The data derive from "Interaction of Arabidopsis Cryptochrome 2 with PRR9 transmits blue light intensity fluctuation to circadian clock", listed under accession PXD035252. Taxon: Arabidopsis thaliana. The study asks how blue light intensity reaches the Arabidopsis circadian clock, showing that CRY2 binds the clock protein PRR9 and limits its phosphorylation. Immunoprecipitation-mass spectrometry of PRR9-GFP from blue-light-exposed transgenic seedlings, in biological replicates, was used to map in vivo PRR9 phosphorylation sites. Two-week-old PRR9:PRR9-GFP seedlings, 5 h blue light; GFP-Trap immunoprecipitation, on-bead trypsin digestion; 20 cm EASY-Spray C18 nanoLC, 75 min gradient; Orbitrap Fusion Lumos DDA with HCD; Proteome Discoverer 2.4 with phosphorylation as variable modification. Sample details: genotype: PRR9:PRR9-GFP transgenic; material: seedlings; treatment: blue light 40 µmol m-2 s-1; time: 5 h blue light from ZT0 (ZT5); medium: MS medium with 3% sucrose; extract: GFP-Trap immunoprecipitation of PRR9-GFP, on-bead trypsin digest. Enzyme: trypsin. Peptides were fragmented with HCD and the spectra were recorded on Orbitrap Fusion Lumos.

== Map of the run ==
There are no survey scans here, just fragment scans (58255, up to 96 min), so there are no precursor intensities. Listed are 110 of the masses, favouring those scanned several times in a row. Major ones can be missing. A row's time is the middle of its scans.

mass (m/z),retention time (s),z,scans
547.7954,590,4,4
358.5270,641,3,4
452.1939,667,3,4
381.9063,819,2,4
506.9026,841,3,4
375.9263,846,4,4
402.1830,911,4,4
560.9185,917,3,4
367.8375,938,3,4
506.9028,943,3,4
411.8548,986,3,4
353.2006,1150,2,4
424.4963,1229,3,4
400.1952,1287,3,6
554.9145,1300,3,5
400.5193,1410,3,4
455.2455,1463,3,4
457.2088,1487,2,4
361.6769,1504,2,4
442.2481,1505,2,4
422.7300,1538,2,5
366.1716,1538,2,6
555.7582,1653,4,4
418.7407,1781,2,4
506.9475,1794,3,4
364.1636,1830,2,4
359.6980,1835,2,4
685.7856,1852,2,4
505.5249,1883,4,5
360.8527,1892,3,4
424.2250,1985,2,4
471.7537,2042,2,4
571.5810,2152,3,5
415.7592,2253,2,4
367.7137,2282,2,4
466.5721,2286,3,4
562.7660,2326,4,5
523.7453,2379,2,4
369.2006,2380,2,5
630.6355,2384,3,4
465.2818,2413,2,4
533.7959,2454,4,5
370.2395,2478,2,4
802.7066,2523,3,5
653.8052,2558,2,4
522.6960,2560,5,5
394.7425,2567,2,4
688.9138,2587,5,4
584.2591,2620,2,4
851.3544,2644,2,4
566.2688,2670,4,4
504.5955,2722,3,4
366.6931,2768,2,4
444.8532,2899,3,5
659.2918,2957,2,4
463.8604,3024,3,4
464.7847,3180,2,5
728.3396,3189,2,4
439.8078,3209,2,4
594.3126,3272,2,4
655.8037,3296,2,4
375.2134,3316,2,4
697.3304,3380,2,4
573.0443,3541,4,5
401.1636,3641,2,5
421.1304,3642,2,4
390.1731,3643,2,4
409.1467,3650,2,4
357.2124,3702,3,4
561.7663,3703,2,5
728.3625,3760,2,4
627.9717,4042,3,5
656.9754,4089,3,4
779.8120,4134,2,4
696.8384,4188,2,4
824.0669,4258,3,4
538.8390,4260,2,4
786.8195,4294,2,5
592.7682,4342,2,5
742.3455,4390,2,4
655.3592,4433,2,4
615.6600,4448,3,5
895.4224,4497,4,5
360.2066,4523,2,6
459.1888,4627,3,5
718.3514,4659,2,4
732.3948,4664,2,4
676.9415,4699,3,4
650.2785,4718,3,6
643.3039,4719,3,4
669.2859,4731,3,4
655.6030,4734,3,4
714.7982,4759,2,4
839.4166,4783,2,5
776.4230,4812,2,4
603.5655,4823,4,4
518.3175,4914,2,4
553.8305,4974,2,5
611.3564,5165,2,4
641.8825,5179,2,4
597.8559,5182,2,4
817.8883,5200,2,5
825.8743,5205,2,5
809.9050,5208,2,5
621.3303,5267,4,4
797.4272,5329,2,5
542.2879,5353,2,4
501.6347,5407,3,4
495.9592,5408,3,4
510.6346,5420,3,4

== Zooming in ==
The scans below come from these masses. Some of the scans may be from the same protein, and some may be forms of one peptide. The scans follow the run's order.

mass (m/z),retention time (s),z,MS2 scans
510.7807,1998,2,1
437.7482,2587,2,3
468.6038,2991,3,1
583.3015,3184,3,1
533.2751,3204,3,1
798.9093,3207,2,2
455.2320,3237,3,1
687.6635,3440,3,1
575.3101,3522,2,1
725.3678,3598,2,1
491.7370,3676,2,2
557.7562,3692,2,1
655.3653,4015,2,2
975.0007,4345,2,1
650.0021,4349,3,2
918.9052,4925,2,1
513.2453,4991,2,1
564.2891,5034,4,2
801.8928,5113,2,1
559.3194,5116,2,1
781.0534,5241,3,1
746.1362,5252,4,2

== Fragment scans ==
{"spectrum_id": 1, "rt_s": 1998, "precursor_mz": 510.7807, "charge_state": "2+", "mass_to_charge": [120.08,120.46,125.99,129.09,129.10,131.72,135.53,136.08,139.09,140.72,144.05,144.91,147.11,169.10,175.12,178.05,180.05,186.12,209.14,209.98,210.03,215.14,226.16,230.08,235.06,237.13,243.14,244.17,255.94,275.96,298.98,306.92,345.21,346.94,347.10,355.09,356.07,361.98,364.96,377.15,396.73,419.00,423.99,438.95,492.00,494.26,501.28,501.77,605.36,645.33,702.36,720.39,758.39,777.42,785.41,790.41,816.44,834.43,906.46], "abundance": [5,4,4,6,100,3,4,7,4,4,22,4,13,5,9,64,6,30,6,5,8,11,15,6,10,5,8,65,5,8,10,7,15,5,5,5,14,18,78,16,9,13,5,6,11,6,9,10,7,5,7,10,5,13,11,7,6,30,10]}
Rank 1: GKNDFLTPK selected as M+1
Conf.: 99%
Fragment ions: 120.08: imm(F) | 129.10: y1-H2O | 147.11: y1 | 169.10: b2-NH3 | 186.12: b2 | 226.16: y2-H2O | 244.17: y2 | 345.21: y3 | 377.15: int. NDF | 501.28: p-H2O++ | 501.77: p-NH3++ | 605.36: y5 | 720.39: y6 | 758.39: b7-H2O | 834.43: y7

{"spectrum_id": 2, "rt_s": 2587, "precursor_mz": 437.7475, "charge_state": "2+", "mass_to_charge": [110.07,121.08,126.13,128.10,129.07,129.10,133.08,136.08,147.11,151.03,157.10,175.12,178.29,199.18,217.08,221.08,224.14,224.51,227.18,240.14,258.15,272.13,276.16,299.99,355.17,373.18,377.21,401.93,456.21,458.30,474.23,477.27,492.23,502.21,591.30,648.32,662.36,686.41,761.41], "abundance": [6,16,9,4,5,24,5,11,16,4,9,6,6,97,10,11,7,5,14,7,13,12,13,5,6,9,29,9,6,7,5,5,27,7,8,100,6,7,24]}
Rank 1: LLGVDTEK
Conf.: 99%
Fragment ions: 129.10: y1-H2O | 147.11: y1 | 157.10: int. GV | 199.18: a2 | 217.08: int. DT | 227.18: b2 | 258.15: y2-H2O | 272.13: int. GVD | 276.16: y2 | 377.21: y3 | 492.23: y4 | 591.30: y5 | 648.32: y6 | 761.41: y7

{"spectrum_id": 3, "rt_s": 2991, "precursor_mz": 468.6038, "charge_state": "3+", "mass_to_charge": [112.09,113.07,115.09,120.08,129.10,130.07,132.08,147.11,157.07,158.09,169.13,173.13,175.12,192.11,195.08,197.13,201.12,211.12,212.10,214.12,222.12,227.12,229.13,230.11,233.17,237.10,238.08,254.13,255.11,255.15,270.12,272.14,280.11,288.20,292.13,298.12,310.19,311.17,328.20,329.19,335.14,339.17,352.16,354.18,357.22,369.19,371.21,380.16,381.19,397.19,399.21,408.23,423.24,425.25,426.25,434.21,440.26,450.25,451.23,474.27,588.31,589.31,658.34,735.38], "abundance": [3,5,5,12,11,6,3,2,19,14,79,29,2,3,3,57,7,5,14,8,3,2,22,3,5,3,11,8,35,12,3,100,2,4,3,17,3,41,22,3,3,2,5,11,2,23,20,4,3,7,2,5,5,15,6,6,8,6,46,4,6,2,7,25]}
Rank 1: no confident match

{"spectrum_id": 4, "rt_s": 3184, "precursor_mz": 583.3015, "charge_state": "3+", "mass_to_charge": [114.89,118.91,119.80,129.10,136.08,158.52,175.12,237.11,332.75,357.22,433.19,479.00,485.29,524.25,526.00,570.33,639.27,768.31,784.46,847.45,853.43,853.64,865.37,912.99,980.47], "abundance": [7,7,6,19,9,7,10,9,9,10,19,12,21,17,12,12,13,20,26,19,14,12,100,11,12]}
Rank 1: TLKEIQAVPEDEGYR
Conf.: 99%
Fragment ions: 136.08: imm(Y) | 175.12: y1 | 357.22: b6++ | 433.19: y7++ | 524.25: y4 | 639.27: y5 | 768.31: y6 | 784.46: b7 | 865.37: y7

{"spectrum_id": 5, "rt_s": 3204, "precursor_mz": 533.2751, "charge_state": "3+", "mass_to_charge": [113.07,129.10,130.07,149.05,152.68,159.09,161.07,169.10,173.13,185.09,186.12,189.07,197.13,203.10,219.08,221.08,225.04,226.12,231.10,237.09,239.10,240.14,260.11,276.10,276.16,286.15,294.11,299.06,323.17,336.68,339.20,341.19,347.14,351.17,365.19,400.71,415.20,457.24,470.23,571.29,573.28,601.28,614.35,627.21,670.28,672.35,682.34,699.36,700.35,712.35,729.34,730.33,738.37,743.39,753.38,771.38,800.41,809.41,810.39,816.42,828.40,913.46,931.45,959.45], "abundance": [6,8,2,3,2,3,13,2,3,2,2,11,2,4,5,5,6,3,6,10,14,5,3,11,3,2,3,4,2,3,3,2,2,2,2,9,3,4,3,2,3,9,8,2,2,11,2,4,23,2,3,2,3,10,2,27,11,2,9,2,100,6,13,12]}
Rank 1: TEIPAATPSDPQLKE selected as M+1
Conf.: 70%
Fragment ions: 130.07: y2-NH3++ | 203.10: a2 | 231.10: b2 | 276.16: y2 | 365.19: y6++ | 457.24: y8++ | 614.35: y5 | 712.35: y6-NH3 | 816.42: y7 | 913.46: y8

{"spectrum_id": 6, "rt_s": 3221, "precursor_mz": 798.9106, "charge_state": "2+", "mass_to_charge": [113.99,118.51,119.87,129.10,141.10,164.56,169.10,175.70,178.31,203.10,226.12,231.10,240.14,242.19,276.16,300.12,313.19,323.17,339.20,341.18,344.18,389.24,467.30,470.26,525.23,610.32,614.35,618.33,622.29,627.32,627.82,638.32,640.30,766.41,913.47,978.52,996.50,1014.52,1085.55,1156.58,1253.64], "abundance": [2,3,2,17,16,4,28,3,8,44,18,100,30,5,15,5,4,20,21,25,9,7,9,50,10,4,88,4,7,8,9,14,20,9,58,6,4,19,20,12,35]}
Rank 1: TEIPAATPSDPQLKE
Conf.: 99%
Fragment ions: 141.10: int. PA-CO | 169.10: int. PA | 203.10: a2 | 226.12: int. PQ | 231.10: b2 | 240.14: int. PAA | 242.19: int. LK | 276.16: y2 | 300.12: int. PSD | 339.20: int. PQL | 341.18: int. PAAT | 344.18: b3 | 389.24: y3 | 467.30: int. PQLK | 525.23: int. PSDPQ | 614.35: y5 | 627.32: y12++ | 627.82: y12++ iso1 | 638.32: int. PSDPQL | 913.47: y8 | 996.50: y9-H2O | 1014.52: y9 | 1085.55: y10 | 1156.58: y11 | 1253.64: y12

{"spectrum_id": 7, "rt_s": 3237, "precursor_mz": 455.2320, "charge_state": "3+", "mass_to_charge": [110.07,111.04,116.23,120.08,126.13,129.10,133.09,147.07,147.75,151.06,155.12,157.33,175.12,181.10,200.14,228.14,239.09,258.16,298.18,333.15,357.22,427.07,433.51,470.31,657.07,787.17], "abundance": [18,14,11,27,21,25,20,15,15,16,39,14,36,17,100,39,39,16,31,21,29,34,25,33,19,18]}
Rank 1: no reliable match

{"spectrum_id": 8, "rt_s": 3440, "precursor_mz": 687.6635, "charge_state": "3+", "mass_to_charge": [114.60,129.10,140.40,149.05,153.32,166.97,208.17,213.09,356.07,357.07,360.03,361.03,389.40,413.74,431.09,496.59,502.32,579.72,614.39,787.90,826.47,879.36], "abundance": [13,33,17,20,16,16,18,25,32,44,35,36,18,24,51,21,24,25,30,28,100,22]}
Rank 1: SKDDSGTGMVDAAPDIGPTVK
Conf.: 60%
Fragment ions: 129.10: y1-H2O | 413.74: y8++ | 614.39: y6 | 826.47: y8 | 879.36: b9

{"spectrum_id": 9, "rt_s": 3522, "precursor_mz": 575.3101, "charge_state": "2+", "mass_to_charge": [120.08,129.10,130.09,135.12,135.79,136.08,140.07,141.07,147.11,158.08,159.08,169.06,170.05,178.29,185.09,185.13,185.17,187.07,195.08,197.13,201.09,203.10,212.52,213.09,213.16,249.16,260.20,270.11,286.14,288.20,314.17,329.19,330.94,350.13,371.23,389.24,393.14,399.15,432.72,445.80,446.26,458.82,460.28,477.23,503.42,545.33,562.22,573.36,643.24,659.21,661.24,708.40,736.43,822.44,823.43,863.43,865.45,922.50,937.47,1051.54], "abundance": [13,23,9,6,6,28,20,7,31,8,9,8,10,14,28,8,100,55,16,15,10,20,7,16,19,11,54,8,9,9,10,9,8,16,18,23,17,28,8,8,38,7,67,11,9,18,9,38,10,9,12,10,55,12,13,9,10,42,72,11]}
Rank 1: VIDNYVGEIK
Conf.: 99%
Fragment ions: 129.10: y1-H2O | 130.09: y1-NH3 | 136.08: imm(Y) | 147.11: y1 | 185.17: a2 | 213.16: b2 | 260.20: y2 | 286.14: int. VGE | 371.23: y3-H2O | 389.24: y3 | 393.14: int. DNY | 446.26: y4 | 545.33: y5 | 708.40: y6 | 822.44: y7 | 937.47: y8

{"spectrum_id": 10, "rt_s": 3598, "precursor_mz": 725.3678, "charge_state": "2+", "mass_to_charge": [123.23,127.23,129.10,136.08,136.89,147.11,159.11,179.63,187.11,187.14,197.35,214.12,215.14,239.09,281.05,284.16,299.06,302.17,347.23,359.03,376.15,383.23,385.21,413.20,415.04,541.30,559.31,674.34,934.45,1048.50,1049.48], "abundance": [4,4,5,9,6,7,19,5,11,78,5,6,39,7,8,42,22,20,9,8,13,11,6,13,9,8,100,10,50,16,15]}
Rank 1: TLSVNPYDPDTVK selected as M+1
Conf.: 99%
Fragment ions: 129.10: y1-H2O | 136.08: imm(Y) | 147.11: y1 | 159.11: int. SV-CO | 187.11: int. SV | 187.14: a2 | 214.12: int. VN | 215.14: b2 | 284.16: b3-H2O | 302.17: b3 | 347.23: y3 | 376.15: int. PYD | 383.23: b4-H2O | 541.30: y5-H2O | 559.31: y5 | 674.34: y6 | 934.45: y8 | 1048.50: y9

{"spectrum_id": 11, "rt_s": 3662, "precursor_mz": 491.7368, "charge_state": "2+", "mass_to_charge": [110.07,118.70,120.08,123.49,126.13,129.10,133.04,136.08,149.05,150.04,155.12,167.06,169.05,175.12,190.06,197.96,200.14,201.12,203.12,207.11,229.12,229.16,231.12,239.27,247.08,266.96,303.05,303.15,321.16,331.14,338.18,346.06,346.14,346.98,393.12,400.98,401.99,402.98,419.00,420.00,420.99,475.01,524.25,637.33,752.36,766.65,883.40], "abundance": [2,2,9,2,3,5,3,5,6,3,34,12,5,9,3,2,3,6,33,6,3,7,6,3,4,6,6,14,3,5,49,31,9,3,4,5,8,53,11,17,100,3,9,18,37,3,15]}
Rank 1: VMDLADYR
Conf.: 99%
Fragment ions: 136.08: imm(Y) | 175.12: y1 | 203.12: a2 | 231.12: b2 | 321.16: y2-NH3 | 338.18: y2 | 346.14: b3 | 524.25: y4 | 637.33: y5 | 752.36: y6 | 883.40: y7

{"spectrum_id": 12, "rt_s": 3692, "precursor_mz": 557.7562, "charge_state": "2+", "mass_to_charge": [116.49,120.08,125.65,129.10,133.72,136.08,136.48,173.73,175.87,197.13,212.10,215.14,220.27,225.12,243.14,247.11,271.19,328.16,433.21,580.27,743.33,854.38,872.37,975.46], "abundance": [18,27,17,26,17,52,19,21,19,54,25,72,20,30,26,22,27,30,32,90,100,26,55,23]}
Rank 1: ELEYFREE
Conf.: 99%
Fragment ions: 120.08: imm(F) | 136.08: imm(Y) | 215.14: a2 | 225.12: b2-H2O | 243.14: b2 | 433.21: y3 | 580.27: y4 | 743.33: y5 | 854.38: y6-H2O | 872.37: y6

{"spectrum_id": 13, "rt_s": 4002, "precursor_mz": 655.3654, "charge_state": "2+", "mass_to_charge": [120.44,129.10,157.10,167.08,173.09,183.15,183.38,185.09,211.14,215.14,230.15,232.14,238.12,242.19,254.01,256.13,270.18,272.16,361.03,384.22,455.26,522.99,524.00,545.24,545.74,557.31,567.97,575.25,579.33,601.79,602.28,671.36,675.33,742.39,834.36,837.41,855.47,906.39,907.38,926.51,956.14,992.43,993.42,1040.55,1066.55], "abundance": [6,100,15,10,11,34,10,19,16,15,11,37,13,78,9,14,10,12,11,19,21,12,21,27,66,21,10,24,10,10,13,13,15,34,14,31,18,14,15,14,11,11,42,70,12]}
Rank 1: (+57.02)-VINALANPIDGR
Conf.: 85%
Fragment ions: 129.10: a1 | 157.10: b1 | 183.15: int. PI-CO | 211.14: int. PI | 232.14: y2 | 242.19: a2 | 270.18: b2 | 384.22: b3 | 455.26: b4 | 557.31: y5 | 671.36: y6 | 742.39: y7 | 855.47: y8 | 926.51: y9 | 1040.55: y10

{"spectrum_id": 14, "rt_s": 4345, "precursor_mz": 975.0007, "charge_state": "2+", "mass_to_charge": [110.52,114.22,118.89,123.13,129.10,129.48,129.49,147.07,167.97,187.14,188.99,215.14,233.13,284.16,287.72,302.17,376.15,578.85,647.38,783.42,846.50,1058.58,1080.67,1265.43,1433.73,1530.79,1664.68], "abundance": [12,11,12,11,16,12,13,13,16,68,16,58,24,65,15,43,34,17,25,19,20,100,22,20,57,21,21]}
Rank 1: TLSVNPYDPDTVKELEK selected as M+1
Conf.: 90%
Fragment ions: 129.10: y1-H2O | 187.14: a2 | 215.14: b2 | 284.16: b3-H2O | 302.17: b3 | 376.15: int. PYD | 846.50: y7 | 1058.58: y9 | 1433.73: y12

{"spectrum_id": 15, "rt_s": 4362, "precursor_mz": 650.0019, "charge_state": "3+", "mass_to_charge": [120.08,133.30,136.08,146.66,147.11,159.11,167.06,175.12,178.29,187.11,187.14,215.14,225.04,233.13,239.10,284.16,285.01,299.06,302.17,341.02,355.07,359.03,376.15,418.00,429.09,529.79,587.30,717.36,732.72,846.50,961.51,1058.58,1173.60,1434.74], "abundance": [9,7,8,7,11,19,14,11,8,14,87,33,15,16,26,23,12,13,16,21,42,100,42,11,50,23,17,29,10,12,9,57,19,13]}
Rank 1: TLSVNPYDPDTVKELEK
Conf.: 99%
Fragment ions: 136.08: imm(Y) | 147.11: y1 | 159.11: int. SV-CO | 187.11: int. SV | 187.14: a2 | 215.14: b2 | 284.16: b3-H2O | 302.17: b3 | 376.15: int. PYD | 529.79: y9++ | 587.30: y10++ | 717.36: y12++ | 846.50: y7 | 961.51: y8 | 1058.58: y9 | 1173.60: y10

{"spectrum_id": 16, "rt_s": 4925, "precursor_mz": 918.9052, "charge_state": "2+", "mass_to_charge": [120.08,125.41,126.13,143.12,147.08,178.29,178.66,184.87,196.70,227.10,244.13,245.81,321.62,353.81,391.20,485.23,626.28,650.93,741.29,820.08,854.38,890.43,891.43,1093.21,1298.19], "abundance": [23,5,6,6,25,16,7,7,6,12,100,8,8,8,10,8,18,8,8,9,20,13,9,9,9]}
Rank 1: IC(+57.02)TNHLDPTSC(+57.02)FFPQ
Conf.: 90%
Fragment ions: 120.08: imm(F) | 147.08: y1 | 227.10: y2-NH3 | 244.13: y2 | 391.20: y3 | 626.28: b5 | 854.38: b7

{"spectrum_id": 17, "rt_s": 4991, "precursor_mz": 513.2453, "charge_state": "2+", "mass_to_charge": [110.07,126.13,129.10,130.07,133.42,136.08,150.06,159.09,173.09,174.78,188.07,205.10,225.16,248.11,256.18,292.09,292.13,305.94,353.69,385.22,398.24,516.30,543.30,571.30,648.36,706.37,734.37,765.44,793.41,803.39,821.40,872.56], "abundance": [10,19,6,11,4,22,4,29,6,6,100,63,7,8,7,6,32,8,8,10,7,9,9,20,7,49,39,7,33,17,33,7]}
Rank 1: VREWYSW
Conf.: 98%
Fragment ions: 136.08: imm(Y) | 159.09: imm(W) | 205.10: y1 | 256.18: b2 | 292.13: y2 | 385.22: b3 | 543.30: a4 | 571.30: b4 | 706.37: a5 | 734.37: b5 | 793.41: a6 | 803.39: b6-H2O | 821.40: b6

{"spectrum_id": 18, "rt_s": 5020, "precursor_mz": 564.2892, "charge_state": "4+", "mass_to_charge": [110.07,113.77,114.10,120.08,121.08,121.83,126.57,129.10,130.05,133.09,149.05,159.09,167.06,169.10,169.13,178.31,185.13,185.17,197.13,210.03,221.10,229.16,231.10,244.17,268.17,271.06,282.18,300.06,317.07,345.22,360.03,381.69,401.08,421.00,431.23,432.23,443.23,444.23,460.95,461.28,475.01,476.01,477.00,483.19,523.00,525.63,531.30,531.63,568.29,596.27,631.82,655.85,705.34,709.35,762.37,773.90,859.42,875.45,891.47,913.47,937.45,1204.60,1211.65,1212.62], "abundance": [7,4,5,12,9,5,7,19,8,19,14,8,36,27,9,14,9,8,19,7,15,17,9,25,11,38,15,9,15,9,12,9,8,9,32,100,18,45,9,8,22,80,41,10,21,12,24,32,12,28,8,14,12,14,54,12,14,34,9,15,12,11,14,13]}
Rank 1: LTEDHIPMLTEVLGDEDKAK
Conf.: 90%
Fragment ions: 110.07: imm(H) | 129.10: y1-H2O | 197.13: b2-H2O | 381.69: y7++ | 461.28: y4 | 596.27: b5 | 631.82: b11-H2O++ | 705.34: y6 | 709.35: b6 | 762.37: y7 | 875.45: y8 | 937.45: b8 | 1204.60: y11

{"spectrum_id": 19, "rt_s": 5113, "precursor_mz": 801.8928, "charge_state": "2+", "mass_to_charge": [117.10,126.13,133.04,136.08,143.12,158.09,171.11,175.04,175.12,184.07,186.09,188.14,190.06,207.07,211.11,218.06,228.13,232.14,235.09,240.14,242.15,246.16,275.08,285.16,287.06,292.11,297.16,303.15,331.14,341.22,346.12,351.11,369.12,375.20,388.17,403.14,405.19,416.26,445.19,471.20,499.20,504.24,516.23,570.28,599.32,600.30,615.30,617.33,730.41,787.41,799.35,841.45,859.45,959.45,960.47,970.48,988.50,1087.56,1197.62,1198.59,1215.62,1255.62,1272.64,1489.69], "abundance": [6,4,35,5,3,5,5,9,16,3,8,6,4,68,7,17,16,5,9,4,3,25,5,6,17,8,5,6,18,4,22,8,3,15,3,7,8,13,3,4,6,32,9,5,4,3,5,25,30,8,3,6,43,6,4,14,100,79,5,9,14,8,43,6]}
Rank 1: LGC(+57.02)GQVEELIEEAR
Conf.: 99%
Fragment ions: 133.04: imm(C(cam)) | 143.12: a2 | 158.09: y1-NH3 | 171.11: b2 | 175.12: y1 | 186.09: int. GQ | 190.06: int. GC(+57.02)-CO | 218.06: int. GC(+57.02) | 228.13: int. QV | 246.16: y2 | 275.08: int. GC(+57.02)G | 285.16: int. GQV | 303.15: a3 | 331.14: b3 | 346.12: int. C(+57.02)GQ | 375.20: y3 | 388.17: b4 | 403.14: int. GC(+57.02)GQ | 445.19: int. C(+57.02)GQV | 499.20: b5-NH3 | 504.24: y4 | 516.23: b5 | 599.32: y5-H2O | 600.30: y5-NH3 | 615.30: b6 | 617.33: y5 | 730.41: y6 | 841.45: y7-H2O | 859.45: y7 | 970.48: y8-H2O | 988.50: y8 | 1087.56: y9 | 1197.62: y10-H2O | 1198.59: y10-NH3 | 1215.62: y10 | 1255.62: y11-NH3 | 1272.64: y11 | 1489.69: y13

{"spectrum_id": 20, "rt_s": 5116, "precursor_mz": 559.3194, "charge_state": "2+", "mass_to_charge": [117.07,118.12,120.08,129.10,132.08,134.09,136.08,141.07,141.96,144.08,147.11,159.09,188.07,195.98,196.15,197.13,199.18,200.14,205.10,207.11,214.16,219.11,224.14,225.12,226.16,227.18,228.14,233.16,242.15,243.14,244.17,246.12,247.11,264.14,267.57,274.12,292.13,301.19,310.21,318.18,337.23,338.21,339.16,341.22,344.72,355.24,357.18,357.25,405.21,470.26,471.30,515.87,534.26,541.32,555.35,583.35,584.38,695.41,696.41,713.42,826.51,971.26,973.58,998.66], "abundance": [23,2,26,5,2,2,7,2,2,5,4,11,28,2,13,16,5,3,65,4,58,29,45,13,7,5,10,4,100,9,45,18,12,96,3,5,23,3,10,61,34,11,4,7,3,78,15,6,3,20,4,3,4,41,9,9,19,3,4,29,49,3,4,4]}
Rank 1: (+57.02)-SFLELNLPK
Conf.: 85%
Fragment ions: 117.07: a1 | 120.08: imm(F) | 129.10: y1-H2O | 147.11: y1 | 226.16: y2-H2O | 244.17: y2 | 264.14: a2 | 274.12: b2-H2O | 292.13: b2 | 339.16: int. ELN-H2O | 341.22: int. LNL | 357.18: int. ELN | 357.25: y3 | 405.21: b3 | 470.26: int. LELN | 471.30: y4 | 534.26: b4 | 584.38: y5 | 695.41: y6-H2O | 713.42: y6 | 826.51: y7 | 973.58: y8

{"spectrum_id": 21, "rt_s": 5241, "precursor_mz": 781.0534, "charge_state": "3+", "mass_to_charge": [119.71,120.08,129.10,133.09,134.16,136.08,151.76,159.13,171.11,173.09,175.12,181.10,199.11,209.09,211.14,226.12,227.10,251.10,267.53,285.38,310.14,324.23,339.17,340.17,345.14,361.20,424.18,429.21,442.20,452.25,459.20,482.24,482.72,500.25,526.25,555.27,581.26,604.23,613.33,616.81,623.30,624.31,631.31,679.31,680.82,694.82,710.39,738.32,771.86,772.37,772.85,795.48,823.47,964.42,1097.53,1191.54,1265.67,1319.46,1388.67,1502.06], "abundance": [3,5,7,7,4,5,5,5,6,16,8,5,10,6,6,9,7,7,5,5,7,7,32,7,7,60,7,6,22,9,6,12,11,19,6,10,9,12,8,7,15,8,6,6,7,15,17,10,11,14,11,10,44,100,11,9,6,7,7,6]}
Rank 1: DANKAPILPTENLPEDFDWR
Conf.: 99%
Fragment ions: 120.08: imm(F) | 171.11: int. PT-CO | 175.12: y1 | 181.10: int. PT-H2O | 199.11: int. PT | 209.09: int. PE-H2O | 211.14: int. PI | 227.10: int. PE | 324.23: int. PIL | 345.14: int. TEN | 361.20: y2 | 429.21: b4 | 442.20: int. PTEN | 452.25: b9-NH3++ | 459.20: y3-NH3 | 482.24: b5-H2O | 482.72: y7++ | 500.25: b5 | 604.23: int. PEDFD | 623.30: y4 | 624.31: b12-NH3++ | 710.39: b7 | 738.32: y5 | 795.48: a8 | 823.47: b8 | 964.42: y7 | 1191.54: y9

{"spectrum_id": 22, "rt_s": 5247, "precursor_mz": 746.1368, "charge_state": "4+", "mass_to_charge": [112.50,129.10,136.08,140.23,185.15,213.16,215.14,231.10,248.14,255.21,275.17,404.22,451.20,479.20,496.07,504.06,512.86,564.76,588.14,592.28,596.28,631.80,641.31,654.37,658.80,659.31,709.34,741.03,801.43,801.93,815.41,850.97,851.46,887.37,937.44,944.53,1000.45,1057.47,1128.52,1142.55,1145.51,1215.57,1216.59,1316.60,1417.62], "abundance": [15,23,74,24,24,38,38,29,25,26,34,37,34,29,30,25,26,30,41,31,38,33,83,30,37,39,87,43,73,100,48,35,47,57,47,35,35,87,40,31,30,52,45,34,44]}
Rank 1: LTEDHIPMLTEVLGDEDKAKEVIEAGK selected as M+1
Conf.: 90%
Fragment ions: 129.10: y1-H2O | 215.14: b2 | 275.17: y3 | 404.22: y4 | 596.28: b5 | 631.80: b11-H2O++ | 709.34: b6 | 801.43: y15++ | 801.93: y15++ iso1 | 937.44: b8 | 944.53: y9

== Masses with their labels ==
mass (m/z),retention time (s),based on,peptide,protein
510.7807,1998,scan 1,GKNDFLTPK selected as M+1,KIN17
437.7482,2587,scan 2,LLGVDTEK,KIN17
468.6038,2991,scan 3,unlabelled,-
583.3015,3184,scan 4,TLKEIQAVPEDEGYR,At5g52840
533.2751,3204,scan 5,TEIPAATPSDPQLKE selected as M+1 (uncertain),"At5g52840, if the peptide is right"
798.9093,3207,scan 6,TEIPAATPSDPQLKE,At5g52840
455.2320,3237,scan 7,unlabelled,-
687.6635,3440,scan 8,SKDDSGTGMVDAAPDIGPTVK (uncertain),"Ribosome-recycling factor, chloroplastic (Q6NQM0), if the peptide is right"
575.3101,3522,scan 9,VIDNYVGEIK,KIN17
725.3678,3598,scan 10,TLSVNPYDPDTVK selected as M+1,"Ribosome-recycling factor, chloroplastic (Q6NQM0)"
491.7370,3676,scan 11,VMDLADYR,Nucleolar protein 56 (A0A178WNA8)
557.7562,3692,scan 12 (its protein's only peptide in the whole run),ELEYFREE,NUG2 (rests on one peptide)
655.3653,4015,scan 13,(+57.02)-VINALANPIDGR,atpA
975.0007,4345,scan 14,TLSVNPYDPDTVKELEK selected as M+1,"Ribosome-recycling factor, chloroplastic (Q6NQM0)"
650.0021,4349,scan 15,TLSVNPYDPDTVKELEK,"Ribosome-recycling factor, chloroplastic (Q6NQM0)"
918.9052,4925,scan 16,IC(+57.02)TNHLDPTSC(+57.02)FFPQ,PAE12
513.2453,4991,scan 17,VREWYSW,Nucleolar protein 56 (A0A178WNA8)
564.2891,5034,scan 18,LTEDHIPMLTEVLGDEDKAK,Nucleolar protein 56 (A0A178WNA8)
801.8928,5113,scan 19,LGC(+57.02)GQVEELIEEAR,At5g52840
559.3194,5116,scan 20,(+57.02)-SFLELNLPK,Nucleolar protein 56 (A0A178WNA8)
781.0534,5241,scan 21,DANKAPILPTENLPEDFDWR,RD19A
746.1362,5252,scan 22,LTEDHIPMLTEVLGDEDKAKEVIEAGK selected as M+1,Nucleolar protein 56 (A0A178WNA8)

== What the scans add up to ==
- Scans 1, 2 and 9: 3 peptides of KIN17-like protein (KIN17, Q9ZVU5). These scans cover residues 2-10, 326-335 and 375-382 of its 411 residues.
- Scans 4, 6 and 19: 3 peptides of Probable NADH dehydrogenase [ubiquinone] 1 alpha subcomplex subunit 5, mitochondrial (At5g52840, Q9FLX7). These scans cover residues 40-54, 81-94 and 155-169 of its 169 residues. Scan 5 may belong here too.
- Scans 10, 14 and 15: 2 peptides of Ribosome-recycling factor, chloroplastic (At3g01800, Q6NQM0). These scans cover residues 148-164 of its 267 residues. Scan 8 may belong here too.
- Scans 11, 17, 18, 20 and 22: 5 peptides of Nucleolar protein 56 (At1g56110, A0A178WNA8). These scans cover residues 77-85, 192-198, 226-252 and 274-281 of its 522 residues.